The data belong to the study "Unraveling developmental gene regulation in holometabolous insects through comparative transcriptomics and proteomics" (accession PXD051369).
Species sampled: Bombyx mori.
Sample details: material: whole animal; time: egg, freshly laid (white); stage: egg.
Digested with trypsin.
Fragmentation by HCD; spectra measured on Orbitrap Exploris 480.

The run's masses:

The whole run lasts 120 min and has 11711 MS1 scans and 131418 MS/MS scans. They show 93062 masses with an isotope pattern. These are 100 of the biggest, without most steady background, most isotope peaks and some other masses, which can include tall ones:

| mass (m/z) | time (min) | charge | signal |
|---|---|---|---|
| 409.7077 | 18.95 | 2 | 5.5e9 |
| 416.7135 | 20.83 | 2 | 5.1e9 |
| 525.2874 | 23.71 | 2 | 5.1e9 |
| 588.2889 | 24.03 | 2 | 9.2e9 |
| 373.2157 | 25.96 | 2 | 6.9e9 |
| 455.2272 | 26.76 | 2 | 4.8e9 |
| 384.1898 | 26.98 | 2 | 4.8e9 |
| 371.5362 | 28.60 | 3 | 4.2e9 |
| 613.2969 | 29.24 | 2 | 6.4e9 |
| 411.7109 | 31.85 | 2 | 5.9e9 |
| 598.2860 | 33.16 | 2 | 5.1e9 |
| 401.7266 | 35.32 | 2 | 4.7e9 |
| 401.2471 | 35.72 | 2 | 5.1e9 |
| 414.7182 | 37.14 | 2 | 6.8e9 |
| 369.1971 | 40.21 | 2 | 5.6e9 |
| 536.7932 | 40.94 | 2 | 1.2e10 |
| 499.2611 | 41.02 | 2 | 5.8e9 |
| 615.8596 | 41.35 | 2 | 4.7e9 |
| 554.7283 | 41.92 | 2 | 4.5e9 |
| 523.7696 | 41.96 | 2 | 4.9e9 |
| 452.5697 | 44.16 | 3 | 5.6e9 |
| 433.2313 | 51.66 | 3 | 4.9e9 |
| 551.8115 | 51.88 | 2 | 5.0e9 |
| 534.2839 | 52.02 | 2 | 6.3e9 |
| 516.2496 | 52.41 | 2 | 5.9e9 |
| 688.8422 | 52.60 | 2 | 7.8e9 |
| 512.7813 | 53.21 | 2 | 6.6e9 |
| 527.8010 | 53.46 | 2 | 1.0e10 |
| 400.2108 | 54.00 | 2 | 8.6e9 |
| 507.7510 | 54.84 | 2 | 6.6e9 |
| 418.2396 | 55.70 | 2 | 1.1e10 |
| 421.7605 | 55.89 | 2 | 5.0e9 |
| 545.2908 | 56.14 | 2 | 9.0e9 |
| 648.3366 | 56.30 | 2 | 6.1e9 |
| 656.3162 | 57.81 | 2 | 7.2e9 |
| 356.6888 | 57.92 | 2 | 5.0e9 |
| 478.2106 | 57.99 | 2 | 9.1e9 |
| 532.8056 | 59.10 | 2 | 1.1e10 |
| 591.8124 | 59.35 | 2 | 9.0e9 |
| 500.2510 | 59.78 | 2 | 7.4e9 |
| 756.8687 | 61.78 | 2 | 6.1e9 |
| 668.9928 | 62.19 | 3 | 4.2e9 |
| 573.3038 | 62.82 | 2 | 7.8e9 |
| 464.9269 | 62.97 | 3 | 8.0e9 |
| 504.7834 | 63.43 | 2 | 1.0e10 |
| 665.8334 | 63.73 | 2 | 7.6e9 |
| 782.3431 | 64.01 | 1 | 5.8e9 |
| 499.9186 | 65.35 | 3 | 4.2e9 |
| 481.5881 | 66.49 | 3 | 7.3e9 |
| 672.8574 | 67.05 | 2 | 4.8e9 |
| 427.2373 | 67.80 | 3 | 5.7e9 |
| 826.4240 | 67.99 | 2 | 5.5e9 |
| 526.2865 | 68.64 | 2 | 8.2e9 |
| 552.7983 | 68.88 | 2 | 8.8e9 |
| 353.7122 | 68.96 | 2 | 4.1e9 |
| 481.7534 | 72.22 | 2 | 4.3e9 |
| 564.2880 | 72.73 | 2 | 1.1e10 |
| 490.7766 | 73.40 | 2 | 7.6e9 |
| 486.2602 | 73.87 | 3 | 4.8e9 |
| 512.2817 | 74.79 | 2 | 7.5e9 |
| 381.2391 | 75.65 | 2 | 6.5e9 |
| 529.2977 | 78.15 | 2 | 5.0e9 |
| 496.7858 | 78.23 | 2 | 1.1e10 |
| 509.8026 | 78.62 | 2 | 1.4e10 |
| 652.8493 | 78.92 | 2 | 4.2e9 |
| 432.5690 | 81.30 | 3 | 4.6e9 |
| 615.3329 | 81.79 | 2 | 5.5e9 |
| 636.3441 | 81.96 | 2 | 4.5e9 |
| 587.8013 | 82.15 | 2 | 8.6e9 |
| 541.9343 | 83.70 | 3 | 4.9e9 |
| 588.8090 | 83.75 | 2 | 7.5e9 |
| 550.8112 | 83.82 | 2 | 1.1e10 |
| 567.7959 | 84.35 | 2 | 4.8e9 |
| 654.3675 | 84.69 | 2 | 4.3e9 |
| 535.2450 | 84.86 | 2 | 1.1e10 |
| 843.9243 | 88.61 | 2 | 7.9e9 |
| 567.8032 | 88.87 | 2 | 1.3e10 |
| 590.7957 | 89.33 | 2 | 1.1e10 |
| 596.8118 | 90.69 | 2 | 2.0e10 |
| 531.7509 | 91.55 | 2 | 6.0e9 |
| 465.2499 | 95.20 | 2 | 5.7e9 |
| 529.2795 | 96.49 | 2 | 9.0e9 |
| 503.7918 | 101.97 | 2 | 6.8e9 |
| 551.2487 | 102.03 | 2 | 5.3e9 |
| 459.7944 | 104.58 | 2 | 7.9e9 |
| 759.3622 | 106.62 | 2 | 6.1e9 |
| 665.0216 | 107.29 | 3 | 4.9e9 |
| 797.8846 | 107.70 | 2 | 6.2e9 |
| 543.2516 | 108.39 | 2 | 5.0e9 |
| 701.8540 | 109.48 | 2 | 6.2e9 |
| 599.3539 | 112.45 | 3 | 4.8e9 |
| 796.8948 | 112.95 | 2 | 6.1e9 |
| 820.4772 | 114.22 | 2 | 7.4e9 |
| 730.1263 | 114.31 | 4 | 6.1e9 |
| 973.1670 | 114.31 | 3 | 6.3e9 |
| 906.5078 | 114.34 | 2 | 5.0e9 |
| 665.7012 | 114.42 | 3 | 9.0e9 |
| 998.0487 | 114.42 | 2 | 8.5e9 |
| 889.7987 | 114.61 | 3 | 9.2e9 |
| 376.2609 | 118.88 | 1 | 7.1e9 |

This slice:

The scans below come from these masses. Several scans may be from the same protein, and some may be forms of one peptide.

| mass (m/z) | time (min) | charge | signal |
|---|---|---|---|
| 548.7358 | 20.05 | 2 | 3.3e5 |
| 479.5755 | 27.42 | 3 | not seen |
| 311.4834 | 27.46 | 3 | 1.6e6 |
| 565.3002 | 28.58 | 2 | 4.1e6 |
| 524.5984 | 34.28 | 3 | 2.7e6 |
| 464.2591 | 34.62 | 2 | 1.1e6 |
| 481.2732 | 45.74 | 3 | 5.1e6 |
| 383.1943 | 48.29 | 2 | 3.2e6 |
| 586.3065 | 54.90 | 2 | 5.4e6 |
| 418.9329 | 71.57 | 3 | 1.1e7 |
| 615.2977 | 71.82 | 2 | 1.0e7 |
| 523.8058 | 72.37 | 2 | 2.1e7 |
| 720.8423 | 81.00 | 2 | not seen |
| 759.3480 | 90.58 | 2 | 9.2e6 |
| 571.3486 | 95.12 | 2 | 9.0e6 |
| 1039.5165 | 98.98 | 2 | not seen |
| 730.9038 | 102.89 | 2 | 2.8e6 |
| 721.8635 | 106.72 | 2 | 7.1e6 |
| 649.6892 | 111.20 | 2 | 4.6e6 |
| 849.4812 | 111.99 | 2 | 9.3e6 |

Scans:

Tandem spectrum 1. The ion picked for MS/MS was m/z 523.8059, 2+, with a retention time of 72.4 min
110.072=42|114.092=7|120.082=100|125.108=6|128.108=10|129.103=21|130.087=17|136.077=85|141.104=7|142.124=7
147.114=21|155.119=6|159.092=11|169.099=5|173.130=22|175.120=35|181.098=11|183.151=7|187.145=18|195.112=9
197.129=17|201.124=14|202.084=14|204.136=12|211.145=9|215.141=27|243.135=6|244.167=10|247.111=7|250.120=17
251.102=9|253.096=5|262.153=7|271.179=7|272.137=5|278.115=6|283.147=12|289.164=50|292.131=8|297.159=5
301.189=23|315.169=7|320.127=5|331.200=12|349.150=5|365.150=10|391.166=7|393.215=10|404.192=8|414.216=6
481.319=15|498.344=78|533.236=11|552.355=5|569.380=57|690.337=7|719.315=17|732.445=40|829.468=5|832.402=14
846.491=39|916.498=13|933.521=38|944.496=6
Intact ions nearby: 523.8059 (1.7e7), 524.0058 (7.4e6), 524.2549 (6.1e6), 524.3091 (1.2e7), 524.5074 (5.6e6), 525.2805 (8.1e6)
Rank 1: LSNYAPLIR
Est. probability: 99%
Assignments:
ion	m/z
y1	175.12
y4	498.34
y5	569.38
y6	732.45
y7	846.49
y8	933.52
b2	201.12
b3	315.17
y2-NH3	271.18
y4-NH3	481.32
y5-NH3	552.36
y7-NH3	829.47
y8-NH3	916.50
b3-H2O	297.16
a2	173.13
int AP-CO	141.10
int AP	169.10
int PL-CO	183.15
int SN	202.08
int PL	211.15
int NY-CO	250.12
int NY	278.12
int SNY	365.15
Imm-Y	136.08

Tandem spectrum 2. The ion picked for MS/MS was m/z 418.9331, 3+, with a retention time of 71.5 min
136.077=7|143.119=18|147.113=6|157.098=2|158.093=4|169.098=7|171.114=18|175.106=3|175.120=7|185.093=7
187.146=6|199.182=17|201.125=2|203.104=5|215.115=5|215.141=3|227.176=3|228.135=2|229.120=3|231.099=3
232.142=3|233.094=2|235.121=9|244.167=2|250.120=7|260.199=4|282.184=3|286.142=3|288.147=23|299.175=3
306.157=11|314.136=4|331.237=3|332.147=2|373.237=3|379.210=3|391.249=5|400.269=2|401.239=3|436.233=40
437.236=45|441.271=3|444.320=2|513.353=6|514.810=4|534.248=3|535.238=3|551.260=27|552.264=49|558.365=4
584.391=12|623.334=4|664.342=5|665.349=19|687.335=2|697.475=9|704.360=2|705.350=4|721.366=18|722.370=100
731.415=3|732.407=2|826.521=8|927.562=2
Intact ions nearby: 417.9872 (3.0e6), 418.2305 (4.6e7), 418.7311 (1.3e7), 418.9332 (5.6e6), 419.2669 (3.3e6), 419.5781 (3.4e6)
Rank 1: LITTELAIRPK
Est. probability: 90%
Assignments:
ion	m/z
y1	147.11
y2	244.17
y3	400.27
y4	513.35
y5	584.39
y6	697.48
y7	826.52
y8	927.56
y9++	514.81
b2	227.18
a2	199.18

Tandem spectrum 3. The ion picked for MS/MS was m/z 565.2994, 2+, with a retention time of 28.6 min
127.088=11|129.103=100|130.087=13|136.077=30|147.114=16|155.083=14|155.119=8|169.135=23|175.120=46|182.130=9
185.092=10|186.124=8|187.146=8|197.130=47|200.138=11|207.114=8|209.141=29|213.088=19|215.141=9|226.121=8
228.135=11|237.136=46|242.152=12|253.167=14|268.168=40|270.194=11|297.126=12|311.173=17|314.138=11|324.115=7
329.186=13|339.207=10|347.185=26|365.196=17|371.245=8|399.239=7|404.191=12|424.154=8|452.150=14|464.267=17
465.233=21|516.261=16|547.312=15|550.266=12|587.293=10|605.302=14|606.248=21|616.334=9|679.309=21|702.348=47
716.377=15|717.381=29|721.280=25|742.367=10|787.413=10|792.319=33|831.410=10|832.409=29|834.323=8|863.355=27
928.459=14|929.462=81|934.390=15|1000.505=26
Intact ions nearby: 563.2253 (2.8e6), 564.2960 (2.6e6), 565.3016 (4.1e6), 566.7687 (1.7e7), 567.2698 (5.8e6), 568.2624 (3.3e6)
Rank 1: LTNVPSNEQK
Est. probability: 60%
Assignments:
ion	m/z
y1	147.11
y6	702.35
b2	215.14
b3	329.19
y1-H2O	129.10
y1-NH3	130.09
b2-H2O	197.13
b3-H2O	311.17
a2	187.15

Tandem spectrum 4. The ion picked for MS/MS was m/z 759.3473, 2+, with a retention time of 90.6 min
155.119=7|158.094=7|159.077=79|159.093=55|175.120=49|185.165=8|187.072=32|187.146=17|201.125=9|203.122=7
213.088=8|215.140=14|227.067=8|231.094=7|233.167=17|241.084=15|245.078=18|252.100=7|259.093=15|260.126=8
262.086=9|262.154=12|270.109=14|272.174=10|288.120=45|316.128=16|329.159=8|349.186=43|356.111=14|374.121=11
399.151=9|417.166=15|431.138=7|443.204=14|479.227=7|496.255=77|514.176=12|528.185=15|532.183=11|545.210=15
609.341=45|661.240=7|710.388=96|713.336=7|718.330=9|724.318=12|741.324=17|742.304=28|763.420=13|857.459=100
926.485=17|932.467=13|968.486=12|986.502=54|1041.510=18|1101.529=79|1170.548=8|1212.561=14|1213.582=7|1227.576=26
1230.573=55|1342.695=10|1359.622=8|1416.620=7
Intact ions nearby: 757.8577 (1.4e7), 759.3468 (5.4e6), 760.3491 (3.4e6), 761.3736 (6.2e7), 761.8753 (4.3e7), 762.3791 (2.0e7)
Rank 1: TGEEDEFTIFSSR
Est. probability: 99%
Assignments:
ion	m/z
y1	175.12
y2	262.15
y3	349.19
y4	496.26
y5	609.34
y6	710.39
y7	857.46
y8	986.50
y9	1101.53
y10	1230.57
y11	1359.62
b2	159.08
b3	288.12
b4	417.17
b6	661.24
y1-NH3	158.09
y4-NH3	479.23
y8-H2O	968.49
y10-H2O	1212.56
b3-H2O	270.11
b4-H2O	399.15
b5-H2O	514.18
a3	260.13
int GE	187.07
int TI-CO	187.15
int TI	215.14
int ED-H2O	227.07
int EE-H2O	241.08
int ED	245.08
int EE	259.09
int EED-H2O	356.11
int EED	374.12

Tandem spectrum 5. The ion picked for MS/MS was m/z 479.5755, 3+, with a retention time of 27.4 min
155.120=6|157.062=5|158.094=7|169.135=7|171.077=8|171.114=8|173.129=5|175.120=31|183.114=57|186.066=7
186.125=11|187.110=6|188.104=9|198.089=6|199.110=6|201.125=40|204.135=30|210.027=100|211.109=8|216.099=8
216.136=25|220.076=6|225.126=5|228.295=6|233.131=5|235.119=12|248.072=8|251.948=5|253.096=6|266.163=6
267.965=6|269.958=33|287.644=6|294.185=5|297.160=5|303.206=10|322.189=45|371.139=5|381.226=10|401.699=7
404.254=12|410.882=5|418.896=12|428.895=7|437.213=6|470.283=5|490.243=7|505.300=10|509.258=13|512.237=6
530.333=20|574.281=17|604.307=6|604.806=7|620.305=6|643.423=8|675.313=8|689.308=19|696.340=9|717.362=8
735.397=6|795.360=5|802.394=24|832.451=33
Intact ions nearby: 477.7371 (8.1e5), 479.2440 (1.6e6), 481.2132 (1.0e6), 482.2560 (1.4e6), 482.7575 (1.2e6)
Rank 1: EVC[Carbamidomethyl]SKPTETTVGK at M+1
Est. probability: 90%
Assignments:
ion	m/z
y2	204.14
y3	303.21
y4	404.25
y5	505.30
y7	735.40
y8	832.45
y11++	604.31
b7	802.39
b7++	401.70
y2-H2O	186.13
y2-NH3	187.11
b2-H2O	211.11
b3-H2O	371.14
a2	201.13
y11++ isotope	604.81

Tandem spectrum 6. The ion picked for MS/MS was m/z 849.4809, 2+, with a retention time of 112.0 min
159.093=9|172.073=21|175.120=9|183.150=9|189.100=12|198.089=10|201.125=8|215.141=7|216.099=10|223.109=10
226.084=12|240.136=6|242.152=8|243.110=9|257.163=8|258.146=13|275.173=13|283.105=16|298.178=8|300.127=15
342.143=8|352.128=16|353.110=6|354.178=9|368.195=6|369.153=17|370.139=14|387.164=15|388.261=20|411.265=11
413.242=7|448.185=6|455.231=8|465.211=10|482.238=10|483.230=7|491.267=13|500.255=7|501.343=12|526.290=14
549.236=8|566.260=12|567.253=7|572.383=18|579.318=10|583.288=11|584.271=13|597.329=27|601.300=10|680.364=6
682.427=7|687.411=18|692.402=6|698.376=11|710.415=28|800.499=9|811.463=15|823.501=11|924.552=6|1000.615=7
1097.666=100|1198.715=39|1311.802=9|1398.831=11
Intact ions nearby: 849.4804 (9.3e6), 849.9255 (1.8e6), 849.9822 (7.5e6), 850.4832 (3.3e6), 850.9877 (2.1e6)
Rank 1: GNQSLTPSLIDAIIQK
Est. probability: 99%
Assignments:
ion	m/z
y2	275.17
y3	388.26
y4	501.34
y5	572.38
y6	687.41
y7	800.50
y9	1000.62
y10	1097.67
y11	1198.72
y12	1311.80
y13	1398.83
b2	172.07
b4	387.16
b5	500.26
b6	601.30
y2-H2O	257.16
y2-NH3	258.15
b3-NH3	283.11
b4-H2O	369.15
b4-NH3	370.14
b5-H2O	482.24
b5-NH3	483.23
b6-H2O	583.29
b6-NH3	584.27
int QS-H2O	198.09
int SL	201.13
int LT	215.14
int QS	216.10
int IQ	242.15
int NQ	243.11
int PSL	298.18
int PSLI	411.27
int LIDA	413.24
int PSLID	526.29
int PSLIDA	597.33

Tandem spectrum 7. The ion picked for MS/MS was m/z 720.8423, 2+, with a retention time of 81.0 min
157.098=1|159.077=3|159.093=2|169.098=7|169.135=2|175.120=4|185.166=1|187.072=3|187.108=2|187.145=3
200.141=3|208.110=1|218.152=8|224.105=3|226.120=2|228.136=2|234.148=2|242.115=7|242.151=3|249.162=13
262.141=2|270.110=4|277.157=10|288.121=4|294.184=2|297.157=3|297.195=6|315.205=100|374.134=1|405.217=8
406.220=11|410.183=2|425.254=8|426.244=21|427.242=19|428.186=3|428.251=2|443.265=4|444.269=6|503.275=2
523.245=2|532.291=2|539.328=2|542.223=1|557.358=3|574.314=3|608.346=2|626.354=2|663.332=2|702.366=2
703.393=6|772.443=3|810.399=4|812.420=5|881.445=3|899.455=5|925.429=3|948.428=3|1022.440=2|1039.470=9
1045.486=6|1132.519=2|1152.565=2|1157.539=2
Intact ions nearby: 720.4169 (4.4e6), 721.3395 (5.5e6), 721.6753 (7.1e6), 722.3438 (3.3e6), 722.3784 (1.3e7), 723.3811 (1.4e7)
Rank 1: DATINDFMQQTR at M+1
Est. probability: 90%
Assignments:
ion	m/z
y1	175.12
y4	532.29
y5	663.33
y6	810.40
y7	925.43
y8	1039.47
y9	1152.57
b2	187.07
b3	288.12
y8-NH3	1022.44
b3-H2O	270.11
a2	159.08

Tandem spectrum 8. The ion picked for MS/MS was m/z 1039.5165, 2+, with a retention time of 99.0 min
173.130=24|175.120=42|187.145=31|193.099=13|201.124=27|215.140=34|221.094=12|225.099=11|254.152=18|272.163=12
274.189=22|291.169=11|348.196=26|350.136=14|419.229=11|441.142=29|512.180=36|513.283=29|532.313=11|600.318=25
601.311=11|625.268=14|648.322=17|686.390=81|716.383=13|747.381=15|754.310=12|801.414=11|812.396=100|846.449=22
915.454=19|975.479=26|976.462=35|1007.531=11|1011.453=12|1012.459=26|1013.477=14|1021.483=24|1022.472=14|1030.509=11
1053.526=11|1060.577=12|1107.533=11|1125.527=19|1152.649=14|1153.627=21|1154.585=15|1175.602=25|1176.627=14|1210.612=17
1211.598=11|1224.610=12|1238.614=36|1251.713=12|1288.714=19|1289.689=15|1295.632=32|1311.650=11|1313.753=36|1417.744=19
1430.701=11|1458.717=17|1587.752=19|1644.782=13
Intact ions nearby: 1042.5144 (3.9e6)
Rank 1: NRIESPDPESLGYEGLTLS at M+1
Est. probability: 90%
Assignments:
ion	m/z
b4	513.28
b5	600.32
b7	812.40
b10	1125.53
b11	1238.61
b12	1295.63
b12++	648.32
b13	1458.72
b14	1587.75
b15	1644.78
y2-H2O	201.12
b9-NH3	1021.48
b10-H2O	1107.53
a11	1210.61
a13	1430.70
precursor-NH3++	1030.51
int GLT-H2O	254.15
int GLT	272.16
int GYE	350.14

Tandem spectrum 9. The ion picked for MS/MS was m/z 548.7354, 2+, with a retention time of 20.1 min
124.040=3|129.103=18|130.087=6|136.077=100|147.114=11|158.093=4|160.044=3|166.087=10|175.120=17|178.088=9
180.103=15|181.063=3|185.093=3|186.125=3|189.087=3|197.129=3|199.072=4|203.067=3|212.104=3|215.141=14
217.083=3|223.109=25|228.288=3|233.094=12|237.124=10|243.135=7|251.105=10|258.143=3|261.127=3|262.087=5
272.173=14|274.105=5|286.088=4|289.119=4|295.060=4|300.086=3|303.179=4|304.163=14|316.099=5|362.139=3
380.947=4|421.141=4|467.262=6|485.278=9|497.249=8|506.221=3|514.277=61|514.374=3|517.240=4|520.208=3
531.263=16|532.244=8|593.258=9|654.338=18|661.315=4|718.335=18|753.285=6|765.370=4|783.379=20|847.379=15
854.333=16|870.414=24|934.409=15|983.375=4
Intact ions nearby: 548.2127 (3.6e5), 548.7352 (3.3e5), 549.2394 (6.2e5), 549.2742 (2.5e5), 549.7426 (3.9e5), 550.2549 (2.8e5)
Rank 1: LETC[Carbamidomethyl]SSDER
Est. probability: 90%
Assignments:
ion	m/z
y1	175.12
y2	304.16
y4	506.22
y5	593.26
y6	753.29
y7	854.33
y8	983.38
b2	243.14
y1-NH3	158.09
a2	215.14

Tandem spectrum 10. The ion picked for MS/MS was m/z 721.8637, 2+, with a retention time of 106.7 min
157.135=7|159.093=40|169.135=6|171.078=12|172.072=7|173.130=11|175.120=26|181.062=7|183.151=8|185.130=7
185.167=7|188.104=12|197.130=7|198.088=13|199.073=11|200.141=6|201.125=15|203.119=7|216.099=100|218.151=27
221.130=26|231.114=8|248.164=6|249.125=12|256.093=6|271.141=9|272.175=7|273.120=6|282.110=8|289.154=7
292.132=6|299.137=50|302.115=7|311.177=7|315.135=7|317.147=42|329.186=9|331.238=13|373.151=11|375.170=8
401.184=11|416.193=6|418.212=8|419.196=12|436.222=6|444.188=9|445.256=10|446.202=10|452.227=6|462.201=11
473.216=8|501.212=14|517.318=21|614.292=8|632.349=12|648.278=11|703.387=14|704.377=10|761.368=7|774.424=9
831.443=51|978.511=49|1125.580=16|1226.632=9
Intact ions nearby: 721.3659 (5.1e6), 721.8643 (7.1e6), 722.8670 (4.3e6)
Rank 1: none found

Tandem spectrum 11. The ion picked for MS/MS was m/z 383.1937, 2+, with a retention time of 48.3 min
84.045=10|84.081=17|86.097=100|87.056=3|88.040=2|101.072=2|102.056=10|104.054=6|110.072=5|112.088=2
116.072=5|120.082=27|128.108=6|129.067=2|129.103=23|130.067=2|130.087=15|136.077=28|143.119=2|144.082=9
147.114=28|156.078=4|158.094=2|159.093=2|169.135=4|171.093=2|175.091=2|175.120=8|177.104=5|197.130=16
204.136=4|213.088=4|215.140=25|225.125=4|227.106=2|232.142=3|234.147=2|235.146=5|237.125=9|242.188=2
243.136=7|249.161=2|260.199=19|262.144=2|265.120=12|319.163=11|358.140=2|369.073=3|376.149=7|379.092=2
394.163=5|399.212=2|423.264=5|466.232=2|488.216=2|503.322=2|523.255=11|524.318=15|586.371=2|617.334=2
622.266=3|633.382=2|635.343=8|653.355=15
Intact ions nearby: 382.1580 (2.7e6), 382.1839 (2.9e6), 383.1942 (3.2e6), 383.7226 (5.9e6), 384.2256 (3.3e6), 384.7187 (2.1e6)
Rank 1: ELGFGDK
Est. probability: 85%
Assignments:
ion	m/z
y1	147.11
y2	262.14
y3	319.16
y4	466.23
y5	523.26
b2	243.14
y1-H2O	129.10
y1-NH3	130.09
b2-H2O	225.13
a1	102.06
a2	215.14
Imm-E-H2O	84.05
Imm-K-NH3	84.08
Imm-L/I	86.10
Imm-D	88.04
Imm-F	120.08

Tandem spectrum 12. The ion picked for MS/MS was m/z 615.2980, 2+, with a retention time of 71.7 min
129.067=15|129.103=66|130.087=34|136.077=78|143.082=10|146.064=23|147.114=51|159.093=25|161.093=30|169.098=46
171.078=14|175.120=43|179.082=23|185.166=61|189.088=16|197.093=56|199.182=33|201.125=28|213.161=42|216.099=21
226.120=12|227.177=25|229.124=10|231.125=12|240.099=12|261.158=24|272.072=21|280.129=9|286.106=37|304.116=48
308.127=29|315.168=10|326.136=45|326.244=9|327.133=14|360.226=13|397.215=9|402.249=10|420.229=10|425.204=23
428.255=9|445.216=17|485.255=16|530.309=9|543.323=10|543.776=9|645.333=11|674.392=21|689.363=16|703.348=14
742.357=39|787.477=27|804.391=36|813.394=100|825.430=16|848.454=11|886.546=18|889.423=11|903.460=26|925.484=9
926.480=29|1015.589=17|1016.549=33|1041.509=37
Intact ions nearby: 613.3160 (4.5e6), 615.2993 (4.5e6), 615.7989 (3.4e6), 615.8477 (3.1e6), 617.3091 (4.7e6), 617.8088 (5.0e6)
Rank 1: TSDIAQEFYR
Est. probability: 99%
Assignments:
ion	m/z
y1	175.12
y3	485.26
y5	742.36
y6	813.39
y7	926.48
y8	1041.51
b2	189.09
b3	304.12
b2-H2O	171.08
b3-H2O	286.11
a2	161.09
Imm-Y	136.08
Probably mixed in: VILVDATDVQR, 2+, precursor 614.85. Ions: b2 213.16, b3 326.24, y3 402.25, y6 689.36, y7 804.39, y8 903.46, y9 1016.55

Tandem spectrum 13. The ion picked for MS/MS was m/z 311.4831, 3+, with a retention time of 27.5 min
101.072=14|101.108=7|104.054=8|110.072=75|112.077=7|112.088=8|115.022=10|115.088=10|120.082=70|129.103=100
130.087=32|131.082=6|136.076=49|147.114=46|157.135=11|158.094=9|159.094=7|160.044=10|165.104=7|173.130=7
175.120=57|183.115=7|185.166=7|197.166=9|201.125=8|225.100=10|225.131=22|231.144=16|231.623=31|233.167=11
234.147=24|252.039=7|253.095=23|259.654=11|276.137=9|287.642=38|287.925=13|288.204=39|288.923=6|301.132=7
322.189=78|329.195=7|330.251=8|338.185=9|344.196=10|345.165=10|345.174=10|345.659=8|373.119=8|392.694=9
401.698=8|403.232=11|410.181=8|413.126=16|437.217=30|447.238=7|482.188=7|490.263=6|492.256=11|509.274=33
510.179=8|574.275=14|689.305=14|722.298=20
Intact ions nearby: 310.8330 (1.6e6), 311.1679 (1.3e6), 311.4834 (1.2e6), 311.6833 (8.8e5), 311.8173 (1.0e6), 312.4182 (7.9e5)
Rank 1: LPC[Carbamidomethyl]DHYK
Est. probability: 55%
Assignments:
ion	m/z
y1	147.11
y3	447.24
y5	722.30
y6++	410.18
y1-H2O	129.10
y1-NH3	130.09
Imm-K	101.11
Imm-H	110.07
Imm-Y	136.08

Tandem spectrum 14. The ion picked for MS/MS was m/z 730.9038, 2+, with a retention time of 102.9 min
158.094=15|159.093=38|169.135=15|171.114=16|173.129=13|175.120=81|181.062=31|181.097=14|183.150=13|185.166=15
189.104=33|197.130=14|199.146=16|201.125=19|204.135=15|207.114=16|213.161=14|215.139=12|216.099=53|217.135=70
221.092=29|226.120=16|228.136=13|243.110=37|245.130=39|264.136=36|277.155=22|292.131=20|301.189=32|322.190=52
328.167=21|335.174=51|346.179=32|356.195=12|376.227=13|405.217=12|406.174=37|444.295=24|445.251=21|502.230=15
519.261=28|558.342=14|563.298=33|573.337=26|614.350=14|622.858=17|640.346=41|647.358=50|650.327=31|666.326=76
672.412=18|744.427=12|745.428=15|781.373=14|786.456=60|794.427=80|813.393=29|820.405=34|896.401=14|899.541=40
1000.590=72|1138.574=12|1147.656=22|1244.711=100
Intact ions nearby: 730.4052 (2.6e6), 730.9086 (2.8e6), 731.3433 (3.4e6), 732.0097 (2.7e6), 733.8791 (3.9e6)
Rank 1: SQPFTINVEGVIR at M+1
Est. probability: 99%
Assignments:
ion	m/z
y1	175.12
y4	444.30
y5	573.34
y6	672.41
y7	786.46
y8	899.54
y9	1000.59
y10	1147.66
y11	1244.71
y11++	622.86
b2	216.10
y1-NH3	158.09
y11-NH3++	614.35
int PFT-H2O	328.17
int PFT	346.18

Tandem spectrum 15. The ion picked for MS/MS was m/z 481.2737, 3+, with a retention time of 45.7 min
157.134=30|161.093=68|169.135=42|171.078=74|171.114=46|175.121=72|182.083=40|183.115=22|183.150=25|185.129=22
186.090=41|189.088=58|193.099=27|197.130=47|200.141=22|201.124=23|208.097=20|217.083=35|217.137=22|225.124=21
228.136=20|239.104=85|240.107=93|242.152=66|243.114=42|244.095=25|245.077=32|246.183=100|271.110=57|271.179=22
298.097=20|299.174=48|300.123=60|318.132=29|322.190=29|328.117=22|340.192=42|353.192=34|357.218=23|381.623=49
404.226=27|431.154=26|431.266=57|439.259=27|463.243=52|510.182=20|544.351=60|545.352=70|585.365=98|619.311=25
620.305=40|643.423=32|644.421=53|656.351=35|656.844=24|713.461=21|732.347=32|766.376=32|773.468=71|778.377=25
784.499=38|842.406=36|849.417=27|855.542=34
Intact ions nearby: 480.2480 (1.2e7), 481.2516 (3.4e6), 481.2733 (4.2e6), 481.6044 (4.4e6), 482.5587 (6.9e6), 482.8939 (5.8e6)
Rank 1: LQDETAAKPIEVK
Est. probability: 90%
Assignments:
ion	m/z
y2	246.18
y5	585.37
y6	713.46
y7	784.50
y8	855.54
b2	242.15
y3-H2O	357.22
y12-NH3++	656.35
b2-NH3	225.12
Probably mixed in: STEVLGQVK, 2+, precursor 480.77. Ions: b2 189.09, b3 318.13, y4 431.27, y5 544.35, y6 643.42

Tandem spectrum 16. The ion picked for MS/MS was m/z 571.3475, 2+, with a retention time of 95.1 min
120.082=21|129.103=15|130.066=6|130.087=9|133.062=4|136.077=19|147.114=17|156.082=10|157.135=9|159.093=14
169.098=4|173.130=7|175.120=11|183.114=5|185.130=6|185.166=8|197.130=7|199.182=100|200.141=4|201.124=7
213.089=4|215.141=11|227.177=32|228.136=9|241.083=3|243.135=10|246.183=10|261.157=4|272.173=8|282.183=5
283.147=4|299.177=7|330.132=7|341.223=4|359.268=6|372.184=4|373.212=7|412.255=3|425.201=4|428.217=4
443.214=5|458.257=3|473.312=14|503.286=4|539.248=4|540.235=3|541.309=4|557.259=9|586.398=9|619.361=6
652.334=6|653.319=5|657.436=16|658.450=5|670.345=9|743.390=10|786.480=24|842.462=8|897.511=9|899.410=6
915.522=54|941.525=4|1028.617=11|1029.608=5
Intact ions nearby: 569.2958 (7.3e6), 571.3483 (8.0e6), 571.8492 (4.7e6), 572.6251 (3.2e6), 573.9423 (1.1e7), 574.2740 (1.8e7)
Rank 1: LLEEALNIVK
Est. probability: 99%
Assignments:
ion	m/z
y1	147.11
y2	246.18
y3	359.27
y4	473.31
y5	586.40
y6	657.44
y7	786.48
y8	915.52
y9	1028.62
b2	227.18
y1-H2O	129.10
y1-NH3	130.09
y8-H2O	897.51
a2	199.18
int AL-CO	157.14
int AL	185.13
int LN-CO	200.14
int LE-CO	215.14
int LN	228.14
int LE	243.14
int EEA	330.13
int LNI	341.22
int EALN	428.22

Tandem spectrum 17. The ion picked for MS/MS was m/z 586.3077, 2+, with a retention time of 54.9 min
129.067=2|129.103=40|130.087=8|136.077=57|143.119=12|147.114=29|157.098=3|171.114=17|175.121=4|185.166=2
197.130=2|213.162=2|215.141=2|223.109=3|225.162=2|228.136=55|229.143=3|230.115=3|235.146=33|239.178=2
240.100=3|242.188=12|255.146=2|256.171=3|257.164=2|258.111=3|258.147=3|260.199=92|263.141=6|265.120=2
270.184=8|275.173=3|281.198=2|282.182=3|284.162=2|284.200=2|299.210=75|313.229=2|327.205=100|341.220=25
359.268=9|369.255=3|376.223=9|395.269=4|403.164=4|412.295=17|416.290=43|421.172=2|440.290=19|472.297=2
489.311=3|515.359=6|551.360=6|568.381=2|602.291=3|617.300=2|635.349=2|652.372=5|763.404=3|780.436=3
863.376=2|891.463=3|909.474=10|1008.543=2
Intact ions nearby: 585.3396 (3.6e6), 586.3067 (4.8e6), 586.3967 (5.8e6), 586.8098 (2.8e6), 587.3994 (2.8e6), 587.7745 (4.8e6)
Rank 1: YVEQYLTQK
Est. probability: 99%
Assignments:
ion	m/z
y1	147.11
y2	275.17
y3	376.22
y4	489.31
y5	652.37
y6	780.44
y7	909.47
y8	1008.54
b2	263.14
y1-H2O	129.10
y1-NH3	130.09
y2-H2O	257.16
y2-NH3	258.15
y5-NH3	635.35
y6-NH3	763.40
y7-H2O	891.46
a2	235.15
int EQY-H2O	403.16
int EQY	421.17
Imm-Y	136.08

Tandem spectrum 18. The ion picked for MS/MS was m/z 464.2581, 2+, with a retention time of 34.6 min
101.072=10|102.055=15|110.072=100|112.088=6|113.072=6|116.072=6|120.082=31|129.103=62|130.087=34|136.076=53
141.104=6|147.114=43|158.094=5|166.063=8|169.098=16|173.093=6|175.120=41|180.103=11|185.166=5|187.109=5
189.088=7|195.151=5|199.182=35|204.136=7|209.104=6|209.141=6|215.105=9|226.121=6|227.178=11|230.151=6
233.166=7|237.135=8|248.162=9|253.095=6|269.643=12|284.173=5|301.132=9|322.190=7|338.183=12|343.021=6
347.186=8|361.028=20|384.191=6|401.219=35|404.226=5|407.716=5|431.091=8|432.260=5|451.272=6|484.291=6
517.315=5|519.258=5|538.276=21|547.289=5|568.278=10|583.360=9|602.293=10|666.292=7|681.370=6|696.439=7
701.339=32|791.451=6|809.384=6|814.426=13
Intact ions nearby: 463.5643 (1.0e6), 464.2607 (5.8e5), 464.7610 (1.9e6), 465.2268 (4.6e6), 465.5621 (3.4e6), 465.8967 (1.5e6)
Rank 1: ILYHPER
Est. probability: 95%
Assignments:
ion	m/z
y1	175.12
y3	401.22
y4	538.28
y4++	269.64
y5	701.34
y6	814.43
y6++	407.72
b2	227.18
y1-NH3	158.09
y3-NH3	384.19
a2	199.18
int YH	301.13
Imm-E	102.06
Imm-H	110.07
Imm-R-NH3	112.09
Imm-Y	136.08

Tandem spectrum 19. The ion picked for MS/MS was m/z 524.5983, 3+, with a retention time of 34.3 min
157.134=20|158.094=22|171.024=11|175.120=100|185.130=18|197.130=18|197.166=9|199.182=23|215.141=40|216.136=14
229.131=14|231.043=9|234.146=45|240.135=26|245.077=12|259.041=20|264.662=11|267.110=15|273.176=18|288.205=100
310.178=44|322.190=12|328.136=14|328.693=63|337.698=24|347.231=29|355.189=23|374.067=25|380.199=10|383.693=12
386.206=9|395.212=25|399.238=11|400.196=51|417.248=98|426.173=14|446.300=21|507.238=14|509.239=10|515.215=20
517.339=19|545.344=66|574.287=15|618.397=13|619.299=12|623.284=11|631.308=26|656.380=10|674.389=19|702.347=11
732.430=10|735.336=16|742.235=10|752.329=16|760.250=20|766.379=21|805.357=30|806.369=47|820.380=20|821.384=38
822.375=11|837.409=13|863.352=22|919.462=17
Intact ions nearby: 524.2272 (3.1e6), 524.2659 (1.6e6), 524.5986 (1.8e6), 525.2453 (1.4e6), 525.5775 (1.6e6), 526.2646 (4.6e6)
Rank 1: IEHENESNTAVLSK at M+1
Est. probability: 90%
Assignments:
ion	m/z
y2	234.15
y3	347.23
y4	446.30
y5	517.34
y7	732.43
b3	380.20
b4	509.24
b5	623.28
b6	752.33
y2-H2O	216.14
a2	215.14

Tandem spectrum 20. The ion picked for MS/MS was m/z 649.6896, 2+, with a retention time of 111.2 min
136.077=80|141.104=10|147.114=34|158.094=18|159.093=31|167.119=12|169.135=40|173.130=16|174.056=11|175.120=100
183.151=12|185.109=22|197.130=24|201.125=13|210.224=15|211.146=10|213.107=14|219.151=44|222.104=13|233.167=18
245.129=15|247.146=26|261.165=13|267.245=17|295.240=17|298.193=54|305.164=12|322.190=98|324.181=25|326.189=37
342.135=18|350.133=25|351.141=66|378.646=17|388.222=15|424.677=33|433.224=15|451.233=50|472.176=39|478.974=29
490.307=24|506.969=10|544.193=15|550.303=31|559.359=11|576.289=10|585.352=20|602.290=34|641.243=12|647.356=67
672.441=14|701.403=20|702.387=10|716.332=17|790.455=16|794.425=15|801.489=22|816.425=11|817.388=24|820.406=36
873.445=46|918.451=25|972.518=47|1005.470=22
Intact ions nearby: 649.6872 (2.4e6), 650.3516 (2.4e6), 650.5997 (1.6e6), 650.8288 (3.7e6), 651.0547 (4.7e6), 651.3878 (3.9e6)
Rank 1: none found

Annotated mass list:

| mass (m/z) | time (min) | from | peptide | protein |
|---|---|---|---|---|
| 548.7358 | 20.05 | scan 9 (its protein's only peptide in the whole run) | LETC[Carbamidomethyl]SSDER | Cadherin domain-containing protein (A0A8R2R963) (rests on one peptide) |
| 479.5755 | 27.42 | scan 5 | EVC[Carbamidomethyl]SKPTETTVGK at M+1 | E3 SUMO-protein ligase RanBP2 (A0A8R2M252) |
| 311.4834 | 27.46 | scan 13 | LPC[Carbamidomethyl]DHYK (uncertain) | Vacuolar protein sorting-associated protein 35 (A0A8R2G9L0), if the peptide is right |
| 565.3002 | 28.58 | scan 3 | LTNVPSNEQK (uncertain) | E3 SUMO-protein ligase RanBP2 (A0A8R2M252), if the peptide is right |
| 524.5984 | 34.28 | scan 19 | IEHENESNTAVLSK at M+1 | E3 SUMO-protein ligase RanBP2 (A0A8R2M252) |
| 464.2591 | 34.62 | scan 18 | ILYHPER | E3 SUMO-protein ligase RanBP2 (A0A8R2M252) |
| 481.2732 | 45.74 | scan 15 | LQDETAAKPIEVK | E3 SUMO-protein ligase RanBP2 (A0A8R2M252) |
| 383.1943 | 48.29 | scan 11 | ELGFGDK | E3 SUMO-protein ligase RanBP2 (A0A8R2M252) |
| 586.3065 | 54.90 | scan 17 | YVEQYLTQK | E3 SUMO-protein ligase RanBP2 (A0A8R2M252) |
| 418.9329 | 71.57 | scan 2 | LITTELAIRPK | E3 SUMO-protein ligase RanBP2 (A0A8R2M252) |
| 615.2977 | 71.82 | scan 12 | TSDIAQEFYR | E3 SUMO-protein ligase RanBP2 (A0A8R2M252) |
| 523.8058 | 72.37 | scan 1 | LSNYAPLIR | Vacuolar protein sorting-associated protein 35 (A0A8R2G9L0) |
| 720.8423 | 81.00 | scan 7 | DATINDFMQQTR at M+1 | E3 SUMO-protein ligase RanBP2 (A0A8R2M252) |
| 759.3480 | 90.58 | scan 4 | TGEEDEFTIFSSR | E3 SUMO-protein ligase RanBP2 (A0A8R2M252) |
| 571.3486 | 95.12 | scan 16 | LLEEALNIVK | Vacuolar protein sorting-associated protein 35 (A0A8R2G9L0) |
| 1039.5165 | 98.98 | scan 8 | NRIESPDPESLGYEGLTLS at M+1 | Vacuolar protein sorting-associated protein 35 (A0A8R2G9L0) |
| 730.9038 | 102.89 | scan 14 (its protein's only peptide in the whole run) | SQPFTINVEGVIR at M+1 | Cadherin domain-containing protein (A0A8R2R963) (rests on one peptide) |
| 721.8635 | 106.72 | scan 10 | no label | - |
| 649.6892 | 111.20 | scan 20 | no label | - |
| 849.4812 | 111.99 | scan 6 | GNQSLTPSLIDAIIQK | Vacuolar protein sorting-associated protein 35 (A0A8R2G9L0) |

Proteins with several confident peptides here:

- Scans 1, 6, 8 and 16: 4 peptides of Vacuolar protein sorting-associated protein 35 (A0A8R2G9L0). These scans cover residues 30-39, 445-453, 761-776 and 806-824 of its 824 residues. Scan 13 may belong here too.
- Scans 2, 4, 5, 7, 11, 12, 15, 17, 18 and 19: 10 peptides of E3 SUMO-protein ligase RanBP2 (A0A8R2M252). These scans cover residues 47-55, 153-163, 840-851, 1255-1267, 1354-1363, 1435-1447, 1703-1709, 1876-1889, 2546-2552 and 2631-2643 of its 2878 residues. Scan 3 may belong here too.
- Scans 9 and 14: 2 peptides of Cadherin domain-containing protein (A0A8R2R963). These scans cover residues 184-196 and 264-272 of its 953 residues.